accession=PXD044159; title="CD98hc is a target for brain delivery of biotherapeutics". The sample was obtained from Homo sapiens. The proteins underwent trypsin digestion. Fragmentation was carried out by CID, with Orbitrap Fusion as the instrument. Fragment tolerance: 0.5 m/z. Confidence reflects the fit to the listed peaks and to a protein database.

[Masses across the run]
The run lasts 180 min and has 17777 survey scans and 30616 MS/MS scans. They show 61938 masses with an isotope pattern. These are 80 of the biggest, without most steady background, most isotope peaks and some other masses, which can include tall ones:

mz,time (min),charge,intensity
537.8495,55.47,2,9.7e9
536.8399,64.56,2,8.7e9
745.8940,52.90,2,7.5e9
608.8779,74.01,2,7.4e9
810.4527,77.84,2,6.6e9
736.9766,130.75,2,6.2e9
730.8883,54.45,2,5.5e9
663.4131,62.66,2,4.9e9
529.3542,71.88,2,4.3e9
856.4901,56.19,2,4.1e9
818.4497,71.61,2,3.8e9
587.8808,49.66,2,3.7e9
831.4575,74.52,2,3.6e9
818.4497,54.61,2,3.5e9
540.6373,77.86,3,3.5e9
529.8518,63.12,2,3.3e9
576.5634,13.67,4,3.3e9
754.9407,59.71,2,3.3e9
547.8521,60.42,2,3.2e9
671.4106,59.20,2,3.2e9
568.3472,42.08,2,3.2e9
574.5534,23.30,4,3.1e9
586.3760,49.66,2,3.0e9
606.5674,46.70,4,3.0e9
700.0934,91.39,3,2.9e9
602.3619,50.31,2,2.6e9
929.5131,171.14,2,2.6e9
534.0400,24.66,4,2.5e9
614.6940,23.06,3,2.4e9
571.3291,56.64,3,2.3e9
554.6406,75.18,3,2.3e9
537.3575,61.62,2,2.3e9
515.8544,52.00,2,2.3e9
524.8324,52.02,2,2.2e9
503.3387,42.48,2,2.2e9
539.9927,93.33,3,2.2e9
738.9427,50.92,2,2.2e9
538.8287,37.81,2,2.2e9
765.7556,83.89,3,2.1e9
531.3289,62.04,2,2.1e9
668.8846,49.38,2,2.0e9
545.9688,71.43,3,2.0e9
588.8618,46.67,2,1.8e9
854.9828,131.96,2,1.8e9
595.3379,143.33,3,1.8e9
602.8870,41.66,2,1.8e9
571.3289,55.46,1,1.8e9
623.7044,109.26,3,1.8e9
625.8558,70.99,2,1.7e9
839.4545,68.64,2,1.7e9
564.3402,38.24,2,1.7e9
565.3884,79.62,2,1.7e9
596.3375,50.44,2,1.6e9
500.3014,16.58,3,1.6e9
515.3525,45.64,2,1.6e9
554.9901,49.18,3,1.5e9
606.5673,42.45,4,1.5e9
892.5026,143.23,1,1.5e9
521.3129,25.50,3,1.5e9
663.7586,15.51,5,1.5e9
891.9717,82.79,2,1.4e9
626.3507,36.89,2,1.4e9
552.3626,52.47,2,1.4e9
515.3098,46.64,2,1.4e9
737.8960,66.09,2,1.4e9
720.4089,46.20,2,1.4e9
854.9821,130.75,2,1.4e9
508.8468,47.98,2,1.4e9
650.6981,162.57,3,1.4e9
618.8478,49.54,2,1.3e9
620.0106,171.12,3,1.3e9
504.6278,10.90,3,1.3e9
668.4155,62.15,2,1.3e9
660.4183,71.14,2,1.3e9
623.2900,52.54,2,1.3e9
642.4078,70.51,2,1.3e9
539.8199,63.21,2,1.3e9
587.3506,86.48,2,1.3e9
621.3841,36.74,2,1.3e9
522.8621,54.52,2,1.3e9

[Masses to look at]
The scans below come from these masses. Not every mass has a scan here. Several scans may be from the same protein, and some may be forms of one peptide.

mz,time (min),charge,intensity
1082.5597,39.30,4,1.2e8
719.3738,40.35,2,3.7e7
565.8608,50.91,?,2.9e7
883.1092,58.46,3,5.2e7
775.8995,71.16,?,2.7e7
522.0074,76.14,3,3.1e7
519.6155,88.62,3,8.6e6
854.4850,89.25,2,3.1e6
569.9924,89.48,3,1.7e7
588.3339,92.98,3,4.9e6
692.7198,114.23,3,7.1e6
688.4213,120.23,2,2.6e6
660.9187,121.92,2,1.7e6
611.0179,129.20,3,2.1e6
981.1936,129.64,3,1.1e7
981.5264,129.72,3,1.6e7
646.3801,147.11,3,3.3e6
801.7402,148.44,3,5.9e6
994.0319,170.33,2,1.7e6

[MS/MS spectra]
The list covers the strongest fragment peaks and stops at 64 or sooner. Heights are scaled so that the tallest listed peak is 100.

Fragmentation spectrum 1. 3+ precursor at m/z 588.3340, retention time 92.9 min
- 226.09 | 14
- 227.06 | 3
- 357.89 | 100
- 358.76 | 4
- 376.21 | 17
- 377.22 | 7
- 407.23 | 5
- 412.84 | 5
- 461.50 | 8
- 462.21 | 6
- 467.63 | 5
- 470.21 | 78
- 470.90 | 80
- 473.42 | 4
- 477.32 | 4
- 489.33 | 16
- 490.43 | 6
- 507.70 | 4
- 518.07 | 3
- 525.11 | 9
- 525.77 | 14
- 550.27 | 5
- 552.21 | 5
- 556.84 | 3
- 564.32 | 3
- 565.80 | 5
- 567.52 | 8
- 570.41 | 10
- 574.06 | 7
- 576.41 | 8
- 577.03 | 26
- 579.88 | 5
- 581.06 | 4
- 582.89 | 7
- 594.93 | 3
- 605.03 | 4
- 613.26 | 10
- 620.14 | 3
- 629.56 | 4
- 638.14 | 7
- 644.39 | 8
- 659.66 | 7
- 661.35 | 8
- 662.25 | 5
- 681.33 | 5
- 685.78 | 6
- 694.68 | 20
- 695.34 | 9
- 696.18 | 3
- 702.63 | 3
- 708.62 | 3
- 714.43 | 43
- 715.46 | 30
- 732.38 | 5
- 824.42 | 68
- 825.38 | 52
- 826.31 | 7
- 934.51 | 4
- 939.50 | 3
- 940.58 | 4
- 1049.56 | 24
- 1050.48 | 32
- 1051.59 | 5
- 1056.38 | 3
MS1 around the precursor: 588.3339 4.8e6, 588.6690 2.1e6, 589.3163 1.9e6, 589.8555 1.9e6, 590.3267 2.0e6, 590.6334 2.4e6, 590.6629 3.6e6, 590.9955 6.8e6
Interpretation: [TMT6plex]-STGWYPQPQIK[TMT6plex]
Certainty: confident
From: Butyrophilin subfamily 3 member A3 (BTN3A3, O00478)
Interpreted peaks:
ion	m/z
y4(2+)	357.89
y1	376.21
b6(2+)	461.50
y6(2+)	470.21
y2	489.33
y2 13C	490.43
b7(2+)	525.11
b4	661.35
b10(2+)	694.68
y4	714.43
b5	824.42
y6	939.50
b7	1049.56

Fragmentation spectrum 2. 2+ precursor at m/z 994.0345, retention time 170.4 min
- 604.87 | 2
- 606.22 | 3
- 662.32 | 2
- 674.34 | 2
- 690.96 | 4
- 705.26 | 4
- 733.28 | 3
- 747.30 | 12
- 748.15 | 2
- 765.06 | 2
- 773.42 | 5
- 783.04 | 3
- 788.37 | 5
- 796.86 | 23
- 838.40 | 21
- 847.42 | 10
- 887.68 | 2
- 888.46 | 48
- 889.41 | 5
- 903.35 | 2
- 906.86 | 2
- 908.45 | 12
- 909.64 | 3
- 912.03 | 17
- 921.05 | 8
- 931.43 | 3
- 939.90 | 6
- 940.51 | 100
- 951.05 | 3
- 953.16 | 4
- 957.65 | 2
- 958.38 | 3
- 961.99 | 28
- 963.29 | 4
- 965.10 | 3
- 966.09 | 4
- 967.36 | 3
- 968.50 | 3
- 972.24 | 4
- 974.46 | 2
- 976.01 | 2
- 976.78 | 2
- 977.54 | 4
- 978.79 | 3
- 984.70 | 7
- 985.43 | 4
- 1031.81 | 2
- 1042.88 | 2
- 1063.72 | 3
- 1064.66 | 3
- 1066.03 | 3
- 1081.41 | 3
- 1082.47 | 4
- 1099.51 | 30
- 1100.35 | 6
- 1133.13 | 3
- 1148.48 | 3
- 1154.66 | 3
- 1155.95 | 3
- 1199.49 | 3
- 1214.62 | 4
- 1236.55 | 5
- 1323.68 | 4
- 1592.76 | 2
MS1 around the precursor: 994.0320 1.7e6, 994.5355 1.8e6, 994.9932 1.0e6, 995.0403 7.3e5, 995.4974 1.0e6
Interpretation: [TMT6plex]-IMSLVDPNHSGLVTFQ
Certainty: confident
From: Alpha-actinin-4 (ACTN4, O43707)
Interpreted peaks:
ion	m/z
b4	674.34
y7-H2O	733.28
b12(2+)	747.30
b5	773.42
b13(2+)	796.86
b14-H2O(2+)	838.40
b14(2+)	847.42
y8 or b6	888.46
b15-H2O(2+)	912.03
b15(2+)	921.05
y10 or b8	1099.51
y11	1214.62
b9	1236.55
b10	1323.68
b13	1592.76

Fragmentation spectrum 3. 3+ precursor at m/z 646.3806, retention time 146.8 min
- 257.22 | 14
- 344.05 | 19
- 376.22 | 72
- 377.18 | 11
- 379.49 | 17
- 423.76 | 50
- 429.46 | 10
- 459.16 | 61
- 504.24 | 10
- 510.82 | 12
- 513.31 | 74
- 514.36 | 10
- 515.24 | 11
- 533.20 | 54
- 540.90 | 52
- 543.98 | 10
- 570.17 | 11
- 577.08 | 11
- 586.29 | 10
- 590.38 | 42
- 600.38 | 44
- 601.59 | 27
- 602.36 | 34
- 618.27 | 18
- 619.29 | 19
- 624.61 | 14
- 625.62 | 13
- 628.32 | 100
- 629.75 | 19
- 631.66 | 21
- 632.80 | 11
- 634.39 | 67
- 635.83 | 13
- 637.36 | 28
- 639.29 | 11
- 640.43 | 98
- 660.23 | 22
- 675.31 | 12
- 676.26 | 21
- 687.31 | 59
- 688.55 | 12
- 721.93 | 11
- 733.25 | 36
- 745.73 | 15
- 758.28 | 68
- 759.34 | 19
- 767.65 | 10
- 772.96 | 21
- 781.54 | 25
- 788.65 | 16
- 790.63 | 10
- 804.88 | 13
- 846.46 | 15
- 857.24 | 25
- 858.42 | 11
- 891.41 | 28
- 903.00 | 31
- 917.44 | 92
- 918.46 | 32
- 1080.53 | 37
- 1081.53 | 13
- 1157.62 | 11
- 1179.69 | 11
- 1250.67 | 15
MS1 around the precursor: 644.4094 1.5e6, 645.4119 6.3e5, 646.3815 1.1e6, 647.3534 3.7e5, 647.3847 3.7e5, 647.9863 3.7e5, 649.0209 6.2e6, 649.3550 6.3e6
Interpretation: [TMT6plex]-VIQYLAYVASSHK[TMT6plex]
Certainty: confident
From: Myosin-9 (MYH9, P35579)
Interpreted peaks:
ion	m/z
y2(2+)	257.22
y1	376.22
y1 13C	377.18
y6(2+)	429.46
b6(2+)	459.16
y7(2+)	510.82
y2	513.31
y2 13C	514.36
b7(2+)	540.90
b3	570.17
b8(2+)	590.38
y3	600.38
precursor-H2O(3+)	640.43
y4	687.31
b4	733.25
y5	758.28
y5 13C	759.34
b12(2+)	781.54
y12(2+)	804.88
b5	846.46
y6	857.24
y6 13C	858.42
b6	917.44
b6 13C	918.46
b7	1080.53
b7 13C	1081.53
b8	1179.69
b9	1250.67

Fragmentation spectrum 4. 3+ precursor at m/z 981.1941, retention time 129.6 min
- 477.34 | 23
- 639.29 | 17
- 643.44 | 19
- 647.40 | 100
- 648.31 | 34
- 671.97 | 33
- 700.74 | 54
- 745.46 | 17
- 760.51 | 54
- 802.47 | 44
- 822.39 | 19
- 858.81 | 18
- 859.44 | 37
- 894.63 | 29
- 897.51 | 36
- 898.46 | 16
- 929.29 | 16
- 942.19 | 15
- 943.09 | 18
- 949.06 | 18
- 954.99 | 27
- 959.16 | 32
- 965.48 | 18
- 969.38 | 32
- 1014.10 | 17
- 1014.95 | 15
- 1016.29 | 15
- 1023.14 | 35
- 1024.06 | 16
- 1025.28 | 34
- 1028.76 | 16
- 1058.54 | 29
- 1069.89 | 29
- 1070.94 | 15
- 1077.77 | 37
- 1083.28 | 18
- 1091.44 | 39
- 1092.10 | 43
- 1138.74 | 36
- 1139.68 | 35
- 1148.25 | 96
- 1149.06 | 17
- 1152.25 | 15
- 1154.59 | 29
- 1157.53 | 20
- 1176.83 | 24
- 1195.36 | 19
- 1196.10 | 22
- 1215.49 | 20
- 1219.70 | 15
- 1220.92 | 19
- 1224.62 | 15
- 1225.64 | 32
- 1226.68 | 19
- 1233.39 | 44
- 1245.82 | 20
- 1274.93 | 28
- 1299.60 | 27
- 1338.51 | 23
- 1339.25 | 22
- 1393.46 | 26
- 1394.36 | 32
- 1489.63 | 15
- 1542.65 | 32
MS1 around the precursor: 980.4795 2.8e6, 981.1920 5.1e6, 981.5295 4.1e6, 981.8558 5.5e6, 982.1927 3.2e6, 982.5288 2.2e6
Interpretation: [TMT6plex]-SNAHYNLQNAFNLAEQHLGLTK[TMT6plex]
Certainty: confident
From: Spectrin beta chain, non-erythrocytic 1 (SPTBN1, Q01082)
Interpreted peaks:
ion	m/z
y2	477.34
b4	639.29
y4	647.40
y4 13C	648.31
b10(2+)	671.97
b11(2+)	745.46
y5	760.51
b12(2+)	802.47
b20(3+)	822.39
b13(2+)	858.81
b14(2+)	894.63
y6	897.51
y6 13C	898.46
b15(2+)	959.16
b16(2+)	1023.14
b17(2+)	1091.44
b18(2+)	1148.25
y18(2+)	1152.25
y8	1154.59
b8	1157.53
b19(2+)	1176.83
y19(2+)	1220.92
b20-NH3(2+) or b20-H2O(2+)	1224.62
y9	1225.64
y9 13C	1226.68
b20(2+)	1233.39
b11	1489.63

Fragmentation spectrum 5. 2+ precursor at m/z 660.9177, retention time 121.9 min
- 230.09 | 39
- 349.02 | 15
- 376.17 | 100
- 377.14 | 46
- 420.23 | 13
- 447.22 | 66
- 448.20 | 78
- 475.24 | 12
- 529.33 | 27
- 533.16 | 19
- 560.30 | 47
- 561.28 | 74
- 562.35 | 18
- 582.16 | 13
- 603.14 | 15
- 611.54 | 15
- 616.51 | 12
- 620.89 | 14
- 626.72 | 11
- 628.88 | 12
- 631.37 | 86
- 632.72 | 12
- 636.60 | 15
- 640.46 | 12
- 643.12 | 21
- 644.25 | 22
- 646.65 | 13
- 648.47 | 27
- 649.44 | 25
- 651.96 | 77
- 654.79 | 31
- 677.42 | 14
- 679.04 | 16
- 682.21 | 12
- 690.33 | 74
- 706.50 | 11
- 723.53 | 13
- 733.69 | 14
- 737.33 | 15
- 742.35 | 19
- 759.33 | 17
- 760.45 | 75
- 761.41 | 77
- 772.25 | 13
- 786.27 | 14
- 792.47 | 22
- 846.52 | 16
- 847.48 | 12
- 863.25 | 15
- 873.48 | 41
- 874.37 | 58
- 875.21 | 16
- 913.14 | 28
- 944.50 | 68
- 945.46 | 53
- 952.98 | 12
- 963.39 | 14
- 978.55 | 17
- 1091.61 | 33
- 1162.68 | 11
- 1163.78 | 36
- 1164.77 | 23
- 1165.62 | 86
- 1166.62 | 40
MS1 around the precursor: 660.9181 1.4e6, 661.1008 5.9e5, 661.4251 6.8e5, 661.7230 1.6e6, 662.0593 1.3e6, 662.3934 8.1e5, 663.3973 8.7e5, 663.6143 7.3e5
Interpretation: [TMT6plex]-FAIEALAK[TMT6plex]
Certainty: fairly confident
Could also be: [TMT6plex]-FALEALAK[TMT6plex] - doubtful
These differ only by I and L, which have the same mass.
From: Myosin-9 (MYH9, P35579) (or a close relative)
Interpreted peaks (top candidate):
ion	m/z
y1	376.17
a2	420.23
y2	447.22
b2	448.20
y3	560.30
b3	561.28
b3 13C	562.35
y4	631.37
precursor-H2O(2+)	651.96
b4	690.33
y5-H2O	742.35
y5	760.45
b5	761.41
y6	873.48
b6	874.37
b6 13C	875.21
y7	944.50

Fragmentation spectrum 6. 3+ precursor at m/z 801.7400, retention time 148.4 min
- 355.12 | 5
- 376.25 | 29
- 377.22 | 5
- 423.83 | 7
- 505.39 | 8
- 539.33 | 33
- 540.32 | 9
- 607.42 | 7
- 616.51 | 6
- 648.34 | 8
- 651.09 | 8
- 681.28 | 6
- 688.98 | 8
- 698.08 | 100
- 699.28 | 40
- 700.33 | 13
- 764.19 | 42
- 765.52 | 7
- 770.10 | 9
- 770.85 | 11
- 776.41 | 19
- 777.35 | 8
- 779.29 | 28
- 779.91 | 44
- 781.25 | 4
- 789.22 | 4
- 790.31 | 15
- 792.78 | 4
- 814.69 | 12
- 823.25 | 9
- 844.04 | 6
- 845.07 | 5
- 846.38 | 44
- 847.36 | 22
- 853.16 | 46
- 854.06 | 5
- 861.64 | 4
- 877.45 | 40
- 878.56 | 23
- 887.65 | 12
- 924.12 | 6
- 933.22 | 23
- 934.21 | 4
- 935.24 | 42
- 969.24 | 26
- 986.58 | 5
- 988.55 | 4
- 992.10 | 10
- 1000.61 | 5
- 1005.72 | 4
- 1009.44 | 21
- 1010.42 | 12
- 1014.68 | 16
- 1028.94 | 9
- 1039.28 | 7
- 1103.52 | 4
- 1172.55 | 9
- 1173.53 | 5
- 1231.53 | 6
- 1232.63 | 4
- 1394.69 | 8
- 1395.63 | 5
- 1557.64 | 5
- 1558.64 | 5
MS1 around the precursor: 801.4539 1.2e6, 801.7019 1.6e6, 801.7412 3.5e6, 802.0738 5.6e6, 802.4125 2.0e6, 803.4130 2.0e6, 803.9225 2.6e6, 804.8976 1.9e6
Interpretation: [TMT6plex]-AFSIQTPEQYYFC[Carbamidomethyl]YK[TMT6plex]
Certainty: confident
From: Tyrosine-protein phosphatase non-receptor type 9 (PTPN9, P43378)
Interpreted peaks:
ion	m/z
y1	376.25
y1 13C	377.22
y4(2+)	423.83
y5(2+)	505.39
y2	539.33
y2 13C	540.32
b9-H2O(2+)	607.42
b9(2+)	616.51
b4	648.34
y3-H2O	681.28
b10-H2O(2+)	688.98
b10(2+)	698.08
y3	699.28
y3 13C	700.33
y9(2+)	764.19
b11-H2O(2+) or b11-NH3(2+)	770.85
b5	776.41
b5 13C	777.35
b11(2+)	779.29
y10(2+)	814.69
b12-H2O(2+)	844.04
y4	846.38
y4 13C	847.36
b12(2+)	853.16
b6	877.45
b13(2+)	933.22
y12(2+)	935.24
y5	1009.44
y5 13C	1010.42
b14(2+)	1014.68
b8	1103.52
y6	1172.55
y6 13C	1173.53
b9	1231.53
b9 13C	1232.63
b10	1394.69
b10 13C	1395.63
b11	1557.64
b11 13C	1558.64

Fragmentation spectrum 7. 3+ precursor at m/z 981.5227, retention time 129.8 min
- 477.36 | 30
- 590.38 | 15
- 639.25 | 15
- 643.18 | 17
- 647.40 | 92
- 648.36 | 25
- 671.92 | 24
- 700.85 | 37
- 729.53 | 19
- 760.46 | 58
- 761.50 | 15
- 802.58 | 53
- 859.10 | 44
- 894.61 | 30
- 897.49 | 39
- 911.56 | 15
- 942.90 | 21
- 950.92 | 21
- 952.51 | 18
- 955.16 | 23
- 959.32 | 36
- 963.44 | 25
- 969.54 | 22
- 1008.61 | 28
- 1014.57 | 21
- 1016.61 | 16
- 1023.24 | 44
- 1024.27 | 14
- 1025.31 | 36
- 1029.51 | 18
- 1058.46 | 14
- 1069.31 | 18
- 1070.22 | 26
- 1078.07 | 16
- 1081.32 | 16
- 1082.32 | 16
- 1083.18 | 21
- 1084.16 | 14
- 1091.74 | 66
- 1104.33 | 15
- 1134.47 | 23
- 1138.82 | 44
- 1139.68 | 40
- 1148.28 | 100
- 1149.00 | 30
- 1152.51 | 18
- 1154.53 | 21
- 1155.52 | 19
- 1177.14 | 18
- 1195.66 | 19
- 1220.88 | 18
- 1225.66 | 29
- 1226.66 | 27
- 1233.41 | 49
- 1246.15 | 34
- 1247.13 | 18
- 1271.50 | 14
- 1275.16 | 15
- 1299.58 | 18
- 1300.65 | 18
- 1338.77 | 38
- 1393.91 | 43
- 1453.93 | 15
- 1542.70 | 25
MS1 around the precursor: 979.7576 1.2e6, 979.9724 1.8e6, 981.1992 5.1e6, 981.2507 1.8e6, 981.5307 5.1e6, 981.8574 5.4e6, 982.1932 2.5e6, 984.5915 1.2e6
Relative to scan 4, the neutral mass is about 0.99 Da heavier. Shared peaks include scan 4's b20(2+), y2, y4, y5, y6, y8, y9 and y18(2+).
Interpretation: [TMT6plex]-SNAHYNLQNAFN[Deamidated]LAEQHLGLTK[TMT6plex]
Certainty: leaning
Could also be: [TMT6plex]-SNAHYNLQNAFNLAEQ[Deamidated]HLGLTK[TMT6plex] - doubtful; [TMT6plex]-SNAHYNLQ[Deamidated]NAFNLAEQHLGLTK[TMT6plex] - doubtful; [TMT6plex]-SNAHYNLQN[Deamidated]AFNLAEQHLGLTK[TMT6plex] - doubtful
Localization is not certain.
From: Spectrin beta chain, non-erythrocytic 1 (SPTBN1, Q01082)
Interpreted peaks (top candidate):
ion	m/z
y2	477.36
y3	590.38
b4	639.25
y4	647.40
y4 13C	648.36
b10(2+)	671.92
y5	760.46
y5 13C	761.50
y6	897.49
b15-NH3(2+) or b15-H2O(2+)	950.92
b15(2+)	959.32
y7-NH3	1008.61
b16(2+)	1023.24
b7	1029.51
b17-H2O(2+)	1083.18
b18(2+)	1149.00
y18(2+)	1152.51
y8	1154.53
y8 13C	1155.52
b19(2+)	1177.14
y9	1225.66
y9 13C	1226.66
b20(2+)	1233.41
b9	1271.50
b21-H2O(2+)	1275.16
y10	1338.77
y11	1453.93

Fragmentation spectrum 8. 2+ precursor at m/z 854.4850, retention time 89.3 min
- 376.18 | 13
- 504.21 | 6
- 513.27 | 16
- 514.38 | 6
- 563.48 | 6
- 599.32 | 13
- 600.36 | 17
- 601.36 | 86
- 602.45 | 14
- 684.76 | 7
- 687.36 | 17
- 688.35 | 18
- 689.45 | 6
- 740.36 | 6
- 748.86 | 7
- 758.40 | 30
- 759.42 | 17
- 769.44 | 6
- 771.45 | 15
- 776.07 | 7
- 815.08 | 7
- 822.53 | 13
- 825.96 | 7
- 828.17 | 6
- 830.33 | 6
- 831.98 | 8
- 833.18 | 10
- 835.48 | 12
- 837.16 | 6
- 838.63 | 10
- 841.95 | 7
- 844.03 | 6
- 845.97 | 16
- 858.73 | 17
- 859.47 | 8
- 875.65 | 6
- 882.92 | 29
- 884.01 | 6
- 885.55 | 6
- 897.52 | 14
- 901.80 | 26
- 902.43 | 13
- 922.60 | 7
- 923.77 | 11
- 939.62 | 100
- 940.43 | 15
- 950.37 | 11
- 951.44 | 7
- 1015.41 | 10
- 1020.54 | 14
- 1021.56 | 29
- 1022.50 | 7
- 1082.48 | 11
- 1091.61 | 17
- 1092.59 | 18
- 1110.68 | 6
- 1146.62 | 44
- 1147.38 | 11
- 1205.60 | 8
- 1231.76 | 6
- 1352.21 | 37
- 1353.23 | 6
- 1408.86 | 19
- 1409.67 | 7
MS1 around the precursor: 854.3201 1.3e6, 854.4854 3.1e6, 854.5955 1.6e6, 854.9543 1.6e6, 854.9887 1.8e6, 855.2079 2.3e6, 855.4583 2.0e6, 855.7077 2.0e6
Against scan 3, this peptide measures about 229.16 Da lighter. Shared peaks include scan 3's y1, y2, y4 and y5. Moved by the same mass: scan 3's b4 to 504.21, b6 to 688.35, b8 to 950.37, b9 to 1021.56.
Interpretation: VIQYLAYVASSHK[TMT6plex]
Certainty: confident
From: Myosin-9 (MYH9, P35579)
Interpreted peaks:
ion	m/z
y1	376.18
b4	504.21
y2	513.27
y2 13C	514.38
b5-H2O	599.32
y3 or b5-NH3	600.36
y4	687.36
b6	688.35
b6 13C	689.45
y5-H2O	740.36
y5	758.40
y5 13C	759.42
a8	922.60
b8	950.37
b8 13C	951.44
y7	1020.54
b9	1021.56
b9 13C	1022.50
y8	1091.61

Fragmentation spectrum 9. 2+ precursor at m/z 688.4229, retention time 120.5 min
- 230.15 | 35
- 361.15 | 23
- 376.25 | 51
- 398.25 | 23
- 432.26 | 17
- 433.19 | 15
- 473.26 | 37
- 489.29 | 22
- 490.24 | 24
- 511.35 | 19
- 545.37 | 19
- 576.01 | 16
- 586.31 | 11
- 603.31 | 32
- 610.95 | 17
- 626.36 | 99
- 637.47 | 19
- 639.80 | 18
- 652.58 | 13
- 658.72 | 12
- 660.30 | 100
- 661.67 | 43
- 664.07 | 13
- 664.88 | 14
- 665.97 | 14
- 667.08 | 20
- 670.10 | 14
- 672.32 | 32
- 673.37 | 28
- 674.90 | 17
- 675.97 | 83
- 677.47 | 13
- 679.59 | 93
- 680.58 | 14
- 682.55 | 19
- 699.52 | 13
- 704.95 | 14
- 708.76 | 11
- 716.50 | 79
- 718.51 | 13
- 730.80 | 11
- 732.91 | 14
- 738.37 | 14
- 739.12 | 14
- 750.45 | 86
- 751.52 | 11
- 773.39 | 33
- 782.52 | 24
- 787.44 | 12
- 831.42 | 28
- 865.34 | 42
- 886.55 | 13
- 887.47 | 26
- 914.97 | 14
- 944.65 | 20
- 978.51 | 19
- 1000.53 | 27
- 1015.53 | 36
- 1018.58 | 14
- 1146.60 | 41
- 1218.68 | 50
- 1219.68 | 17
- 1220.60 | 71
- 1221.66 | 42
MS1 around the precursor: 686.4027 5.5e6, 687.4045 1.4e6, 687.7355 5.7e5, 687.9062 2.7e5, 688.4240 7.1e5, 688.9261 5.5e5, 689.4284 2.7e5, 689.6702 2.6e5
Interpretation: [TMT6plex]-MALDINIK[TMT6plex]
Certainty: confident
From: Intermembrane lipid transfer protein VPS13A (VPS13A, Q96RL7)
Interpreted peaks:
ion	m/z
b1	361.15
y1	376.25
b2	432.26
y6(2+)	473.26
y2	489.29
b3	545.37
y3-NH3	586.31
y3	603.31
b4	660.30
precursor-H2O(2+)	679.59
y4	716.50
b5	773.39
y5	831.42
b6	887.47
y6	944.65
b7	1000.53
y7	1015.53

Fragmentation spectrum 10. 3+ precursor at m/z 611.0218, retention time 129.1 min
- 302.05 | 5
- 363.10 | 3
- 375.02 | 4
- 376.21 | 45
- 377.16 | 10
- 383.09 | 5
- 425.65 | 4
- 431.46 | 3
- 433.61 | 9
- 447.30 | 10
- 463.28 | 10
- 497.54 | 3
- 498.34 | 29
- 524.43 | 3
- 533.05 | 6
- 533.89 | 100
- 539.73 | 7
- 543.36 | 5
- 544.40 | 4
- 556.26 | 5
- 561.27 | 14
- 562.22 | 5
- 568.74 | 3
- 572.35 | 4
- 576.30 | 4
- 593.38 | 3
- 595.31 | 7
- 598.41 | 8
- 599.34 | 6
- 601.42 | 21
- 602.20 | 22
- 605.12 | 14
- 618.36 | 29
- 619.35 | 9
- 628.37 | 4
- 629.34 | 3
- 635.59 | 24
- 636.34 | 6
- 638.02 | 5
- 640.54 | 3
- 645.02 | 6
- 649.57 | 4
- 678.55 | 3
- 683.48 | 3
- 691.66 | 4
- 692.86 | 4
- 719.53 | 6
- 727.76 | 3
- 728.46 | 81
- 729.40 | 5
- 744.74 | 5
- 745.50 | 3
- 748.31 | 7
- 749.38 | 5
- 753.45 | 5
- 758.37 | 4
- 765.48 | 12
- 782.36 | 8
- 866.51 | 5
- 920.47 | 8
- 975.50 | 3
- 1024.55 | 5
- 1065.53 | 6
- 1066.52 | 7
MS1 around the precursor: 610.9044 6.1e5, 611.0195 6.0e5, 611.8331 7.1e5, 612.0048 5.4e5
Interpretation: [TMT6plex]-QANPILEAFGNAK[TMT6plex]
Certainty: confident
From: Myosin-9 (MYH9, P35579) (or a close relative)
Interpreted peaks:
ion	m/z
y1	376.21
y1 13C	377.16
b6(2+)	433.61
y2	447.30
b7(2+)	498.34
b8(2+)	533.89
y8(2+)	539.73
y3	561.27
y3 13C	562.22
precursor-H2O(3+)	605.12
y4	618.36
y4 13C	619.35
y10(2+)	645.02
b12(2+)	728.46
b5	753.45
y5	765.48
b6	866.51
b8	1066.52

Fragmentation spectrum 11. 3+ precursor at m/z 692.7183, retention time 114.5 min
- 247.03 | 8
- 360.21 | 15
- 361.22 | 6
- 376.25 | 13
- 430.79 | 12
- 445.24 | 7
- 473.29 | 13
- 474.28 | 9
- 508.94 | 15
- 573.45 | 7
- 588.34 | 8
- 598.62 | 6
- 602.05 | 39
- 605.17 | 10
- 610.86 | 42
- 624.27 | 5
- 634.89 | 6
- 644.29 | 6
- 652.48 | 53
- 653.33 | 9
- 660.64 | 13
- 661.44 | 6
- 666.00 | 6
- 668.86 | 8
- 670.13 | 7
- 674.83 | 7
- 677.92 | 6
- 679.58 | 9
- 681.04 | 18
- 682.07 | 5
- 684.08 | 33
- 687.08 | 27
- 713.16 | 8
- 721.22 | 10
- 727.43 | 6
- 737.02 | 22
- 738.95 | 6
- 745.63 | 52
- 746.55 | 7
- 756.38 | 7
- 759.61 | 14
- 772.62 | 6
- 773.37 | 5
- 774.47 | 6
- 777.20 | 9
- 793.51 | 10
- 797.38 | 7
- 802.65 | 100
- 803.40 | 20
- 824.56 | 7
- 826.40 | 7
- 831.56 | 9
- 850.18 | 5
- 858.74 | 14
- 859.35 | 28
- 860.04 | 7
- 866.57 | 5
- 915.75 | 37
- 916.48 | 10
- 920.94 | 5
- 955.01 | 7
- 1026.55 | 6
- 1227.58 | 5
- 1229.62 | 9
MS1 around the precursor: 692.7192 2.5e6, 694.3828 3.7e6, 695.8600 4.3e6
Interpretation: FVLINWTGEGVNDVRK[TMT6plex]
Certainty: confident
From: Drebrin-like protein (DBNL, Q9UJU6)
Interpreted peaks:
ion	m/z
b2	247.03
b3	360.21
y1	376.25
y5(2+)	430.79
b4	473.29
y7(2+)	508.94
y8(2+)	573.45
y9(2+)	602.05
y14(3+)	610.86
y10(2+)	652.48
b12(2+)	666.00
precursor-H2O(3+)	687.08
y11(2+)	745.63
b6-NH3	756.38
b6	773.37
y12-H2O(2+)	793.51
y12(2+)	802.65
y13(2+)	859.35
y14(2+)	915.75

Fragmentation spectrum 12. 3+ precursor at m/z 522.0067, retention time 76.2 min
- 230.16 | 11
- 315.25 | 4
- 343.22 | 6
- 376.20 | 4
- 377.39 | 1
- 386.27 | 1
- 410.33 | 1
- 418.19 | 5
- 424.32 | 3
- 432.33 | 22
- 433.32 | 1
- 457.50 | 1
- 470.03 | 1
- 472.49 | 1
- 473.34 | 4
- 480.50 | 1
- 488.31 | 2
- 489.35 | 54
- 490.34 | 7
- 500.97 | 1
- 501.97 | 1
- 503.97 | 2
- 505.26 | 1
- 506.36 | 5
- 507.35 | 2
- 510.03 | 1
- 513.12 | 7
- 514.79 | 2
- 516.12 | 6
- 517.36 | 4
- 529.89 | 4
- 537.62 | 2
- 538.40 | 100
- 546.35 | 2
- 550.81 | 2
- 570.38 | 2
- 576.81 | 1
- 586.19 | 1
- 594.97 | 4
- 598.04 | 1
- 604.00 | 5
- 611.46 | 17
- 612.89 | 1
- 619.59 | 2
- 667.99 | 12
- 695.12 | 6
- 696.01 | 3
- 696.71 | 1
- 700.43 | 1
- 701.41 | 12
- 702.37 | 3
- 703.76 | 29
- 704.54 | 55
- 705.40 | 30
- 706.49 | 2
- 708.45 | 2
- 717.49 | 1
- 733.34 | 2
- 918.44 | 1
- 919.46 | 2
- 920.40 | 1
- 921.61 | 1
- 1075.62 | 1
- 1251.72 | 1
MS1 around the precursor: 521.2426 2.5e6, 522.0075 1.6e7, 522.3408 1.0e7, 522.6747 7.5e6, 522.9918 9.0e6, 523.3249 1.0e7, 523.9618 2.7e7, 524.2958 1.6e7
Interpretation: [TMT6plex]-IM[Oxidation]EK[TMT6plex]VIK[TMT6plex]
Certainty: leaning
Could also be: [TMT6plex]-IM[Oxidation]K[TMT6plex]DLIK[TMT6plex] - doubtful
Another sequence also explains some of the peaks.
Interpreted peaks (top candidate):
ion	m/z
a1	315.25
b1	343.22
y1	376.20
y1 13C	377.39
y4(2+)	473.34
y2	489.35
precursor-H2O(3+)	516.12
b6(2+)	594.97
y6(2+)	611.46

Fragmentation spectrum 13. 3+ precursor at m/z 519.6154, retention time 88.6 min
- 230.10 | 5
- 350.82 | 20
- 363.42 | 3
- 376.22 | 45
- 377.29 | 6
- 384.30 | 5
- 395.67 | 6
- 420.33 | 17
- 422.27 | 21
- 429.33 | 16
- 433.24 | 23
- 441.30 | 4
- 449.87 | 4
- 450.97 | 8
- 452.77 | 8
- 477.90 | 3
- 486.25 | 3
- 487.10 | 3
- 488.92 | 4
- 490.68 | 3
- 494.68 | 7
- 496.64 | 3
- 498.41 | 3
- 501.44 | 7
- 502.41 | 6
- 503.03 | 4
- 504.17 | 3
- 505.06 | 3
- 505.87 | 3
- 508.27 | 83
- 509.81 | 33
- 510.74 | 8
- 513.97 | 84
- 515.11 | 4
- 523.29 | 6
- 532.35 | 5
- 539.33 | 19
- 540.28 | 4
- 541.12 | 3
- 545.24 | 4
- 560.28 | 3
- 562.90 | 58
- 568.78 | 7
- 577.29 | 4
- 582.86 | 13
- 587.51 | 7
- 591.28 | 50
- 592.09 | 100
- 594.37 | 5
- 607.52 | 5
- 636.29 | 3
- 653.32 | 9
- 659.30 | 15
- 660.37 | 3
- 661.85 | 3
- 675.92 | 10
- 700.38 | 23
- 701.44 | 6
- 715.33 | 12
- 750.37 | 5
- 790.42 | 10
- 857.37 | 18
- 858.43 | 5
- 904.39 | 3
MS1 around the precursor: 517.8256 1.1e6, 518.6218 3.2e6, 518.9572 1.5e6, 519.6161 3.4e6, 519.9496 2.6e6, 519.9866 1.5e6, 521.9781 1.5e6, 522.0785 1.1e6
Interpretation: [TMT6plex]-MALNMNNYK[TMT6plex]
Certainty: confident
From: a variant or close relative of LIM and SH3 domain protein 1 (LASP1, Q14847)
Interpreted peaks:
ion	m/z
y1	376.22
y1 13C	377.29
y4(2+)	384.30
b5(2+)	395.67
y5(2+)	449.87
b7(2+)	509.81
y2	539.33
y2 13C	540.28
b3	545.24
y7(2+)	562.90
b8(2+)	591.28
y3-NH3	636.29
y3	653.32
b4	659.30
b4 13C	660.37
b5	790.42
b6	904.39

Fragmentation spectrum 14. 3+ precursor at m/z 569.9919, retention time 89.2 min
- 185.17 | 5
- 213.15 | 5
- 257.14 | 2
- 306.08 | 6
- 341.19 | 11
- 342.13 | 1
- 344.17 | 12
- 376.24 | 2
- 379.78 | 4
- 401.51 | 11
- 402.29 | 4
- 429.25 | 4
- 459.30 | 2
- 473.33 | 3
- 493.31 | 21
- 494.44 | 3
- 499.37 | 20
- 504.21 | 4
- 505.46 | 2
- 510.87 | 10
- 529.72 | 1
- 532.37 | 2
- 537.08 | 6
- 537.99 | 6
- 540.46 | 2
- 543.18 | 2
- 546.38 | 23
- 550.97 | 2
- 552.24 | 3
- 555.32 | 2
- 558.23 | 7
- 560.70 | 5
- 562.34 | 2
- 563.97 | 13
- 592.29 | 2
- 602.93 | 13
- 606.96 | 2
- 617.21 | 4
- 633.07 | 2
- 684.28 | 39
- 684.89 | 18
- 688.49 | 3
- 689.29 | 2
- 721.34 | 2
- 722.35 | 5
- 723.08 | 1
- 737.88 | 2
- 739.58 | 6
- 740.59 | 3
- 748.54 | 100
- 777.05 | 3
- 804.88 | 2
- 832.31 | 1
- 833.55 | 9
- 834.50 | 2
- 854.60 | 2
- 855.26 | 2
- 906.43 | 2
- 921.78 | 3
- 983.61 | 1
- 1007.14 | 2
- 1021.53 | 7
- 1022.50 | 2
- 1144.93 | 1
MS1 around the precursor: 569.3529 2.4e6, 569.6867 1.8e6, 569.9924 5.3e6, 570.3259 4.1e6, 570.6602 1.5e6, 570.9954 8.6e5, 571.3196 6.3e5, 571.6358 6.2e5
Same neutral mass as scan 8, in a different charge state and at about the same time. Shared peaks include that scan's b4, b6, b9 and y1.
Interpretation: VIQYLAYVASSHK[TMT6plex]
Certainty: confident
From: Myosin-9 (MYH9, P35579)
Interpreted peaks:
ion	m/z
a2	185.17
b2	213.15
b3	341.19
y4(2+)	344.17
y1	376.24
y5(2+)	379.78
y6(2+)	429.25
y11-H2O(3+)	493.31
y11(3+)	499.37
b4	504.21
y7(2+)	510.87
y8(2+)	546.38
precursor-H2O(3+)	563.97
y9(2+)	602.93
b5	617.21
y10(2+)	684.28
b6	688.49
y11(2+)	748.54
y12(2+)	804.88
b7-H2O	833.55
b7-H2O 13C	834.50
b9	1021.53
b9 13C	1022.50

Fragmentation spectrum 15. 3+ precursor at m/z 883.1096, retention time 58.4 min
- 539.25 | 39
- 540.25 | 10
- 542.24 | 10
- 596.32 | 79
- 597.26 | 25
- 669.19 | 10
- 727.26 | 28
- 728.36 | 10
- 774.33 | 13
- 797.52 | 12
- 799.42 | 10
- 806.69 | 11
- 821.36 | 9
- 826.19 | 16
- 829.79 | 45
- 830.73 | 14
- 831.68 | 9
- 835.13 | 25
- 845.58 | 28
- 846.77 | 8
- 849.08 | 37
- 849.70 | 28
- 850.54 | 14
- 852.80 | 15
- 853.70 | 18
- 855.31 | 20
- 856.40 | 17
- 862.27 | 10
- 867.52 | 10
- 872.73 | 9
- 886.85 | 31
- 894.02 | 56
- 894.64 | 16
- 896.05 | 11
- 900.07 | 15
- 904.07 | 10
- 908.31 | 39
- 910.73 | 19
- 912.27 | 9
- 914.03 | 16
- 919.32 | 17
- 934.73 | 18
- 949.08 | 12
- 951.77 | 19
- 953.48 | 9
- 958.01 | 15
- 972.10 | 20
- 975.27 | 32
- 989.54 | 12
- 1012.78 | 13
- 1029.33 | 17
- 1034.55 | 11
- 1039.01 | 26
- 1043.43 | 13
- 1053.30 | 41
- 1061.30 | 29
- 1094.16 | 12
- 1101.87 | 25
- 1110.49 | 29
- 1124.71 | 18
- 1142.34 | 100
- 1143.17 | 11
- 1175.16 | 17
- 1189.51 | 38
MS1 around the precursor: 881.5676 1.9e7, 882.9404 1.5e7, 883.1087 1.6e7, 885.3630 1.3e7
Interpretation: unassigned

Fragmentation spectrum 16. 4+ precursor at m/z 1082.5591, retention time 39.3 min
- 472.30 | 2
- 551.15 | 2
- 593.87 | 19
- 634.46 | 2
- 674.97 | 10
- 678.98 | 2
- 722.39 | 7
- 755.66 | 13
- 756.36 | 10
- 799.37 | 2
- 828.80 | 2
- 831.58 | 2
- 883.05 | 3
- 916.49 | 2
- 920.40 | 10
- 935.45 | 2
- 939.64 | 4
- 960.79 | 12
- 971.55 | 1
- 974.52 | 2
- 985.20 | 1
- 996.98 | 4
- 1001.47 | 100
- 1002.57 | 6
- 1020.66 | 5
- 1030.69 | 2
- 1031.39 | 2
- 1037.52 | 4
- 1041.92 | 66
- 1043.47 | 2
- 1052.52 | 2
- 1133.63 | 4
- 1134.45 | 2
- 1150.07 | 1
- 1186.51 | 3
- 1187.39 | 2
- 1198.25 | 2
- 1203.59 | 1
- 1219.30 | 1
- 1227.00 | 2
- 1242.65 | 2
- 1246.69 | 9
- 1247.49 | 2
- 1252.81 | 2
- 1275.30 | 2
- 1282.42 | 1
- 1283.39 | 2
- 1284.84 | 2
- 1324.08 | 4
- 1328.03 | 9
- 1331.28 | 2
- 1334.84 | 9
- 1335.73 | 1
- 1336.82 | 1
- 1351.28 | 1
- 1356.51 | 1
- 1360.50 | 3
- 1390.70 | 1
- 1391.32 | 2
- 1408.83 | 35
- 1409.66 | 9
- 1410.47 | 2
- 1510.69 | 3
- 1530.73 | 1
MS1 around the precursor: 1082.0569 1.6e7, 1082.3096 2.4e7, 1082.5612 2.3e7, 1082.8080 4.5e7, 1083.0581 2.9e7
Interpretation: no peptide assigned

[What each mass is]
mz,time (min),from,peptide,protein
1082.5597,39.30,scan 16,unknown,-
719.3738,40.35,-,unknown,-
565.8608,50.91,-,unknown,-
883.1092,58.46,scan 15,unknown,-
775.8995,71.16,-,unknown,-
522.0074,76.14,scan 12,[TMT6plex]-IM[Oxidation]EK[TMT6plex]VIK[TMT6plex] (uncertain),-
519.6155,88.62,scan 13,[TMT6plex]-MALNMNNYK[TMT6plex],a variant or close relative of LASP1
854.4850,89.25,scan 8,VIQYLAYVASSHK[TMT6plex],MYH9
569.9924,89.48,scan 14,VIQYLAYVASSHK[TMT6plex],MYH9
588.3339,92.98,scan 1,[TMT6plex]-STGWYPQPQIK[TMT6plex],BTN3A3
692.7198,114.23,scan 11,FVLINWTGEGVNDVRK[TMT6plex],DBNL
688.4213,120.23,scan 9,[TMT6plex]-MALDINIK[TMT6plex],VPS13A
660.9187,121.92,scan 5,[TMT6plex]-FAIEALAK[TMT6plex],MYH9 (or a close relative)
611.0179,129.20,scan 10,[TMT6plex]-QANPILEAFGNAK[TMT6plex],MYH9 (or a close relative)
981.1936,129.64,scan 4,[TMT6plex]-SNAHYNLQNAFNLAEQHLGLTK[TMT6plex],SPTBN1
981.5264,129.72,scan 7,[TMT6plex]-SNAHYNLQNAFN[Deamidated]LAEQHLGLTK[TMT6plex] (site uncertain),SPTBN1
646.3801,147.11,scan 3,[TMT6plex]-VIQYLAYVASSHK[TMT6plex],MYH9
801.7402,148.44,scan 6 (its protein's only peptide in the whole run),[TMT6plex]-AFSIQTPEQYYFC[Carbamidomethyl]YK[TMT6plex],PTPN9 (rests on one peptide)
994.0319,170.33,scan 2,[TMT6plex]-IMSLVDPNHSGLVTFQ,ACTN4

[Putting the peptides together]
- Scans 3, 5, 8, 10 and 14: 3 peptides of Myosin-9 (MYH9, P35579). These scans cover residues 187-199, 213-225 and 412-419 of its 1960 residues. 2 of the peptides could also come from a close relative.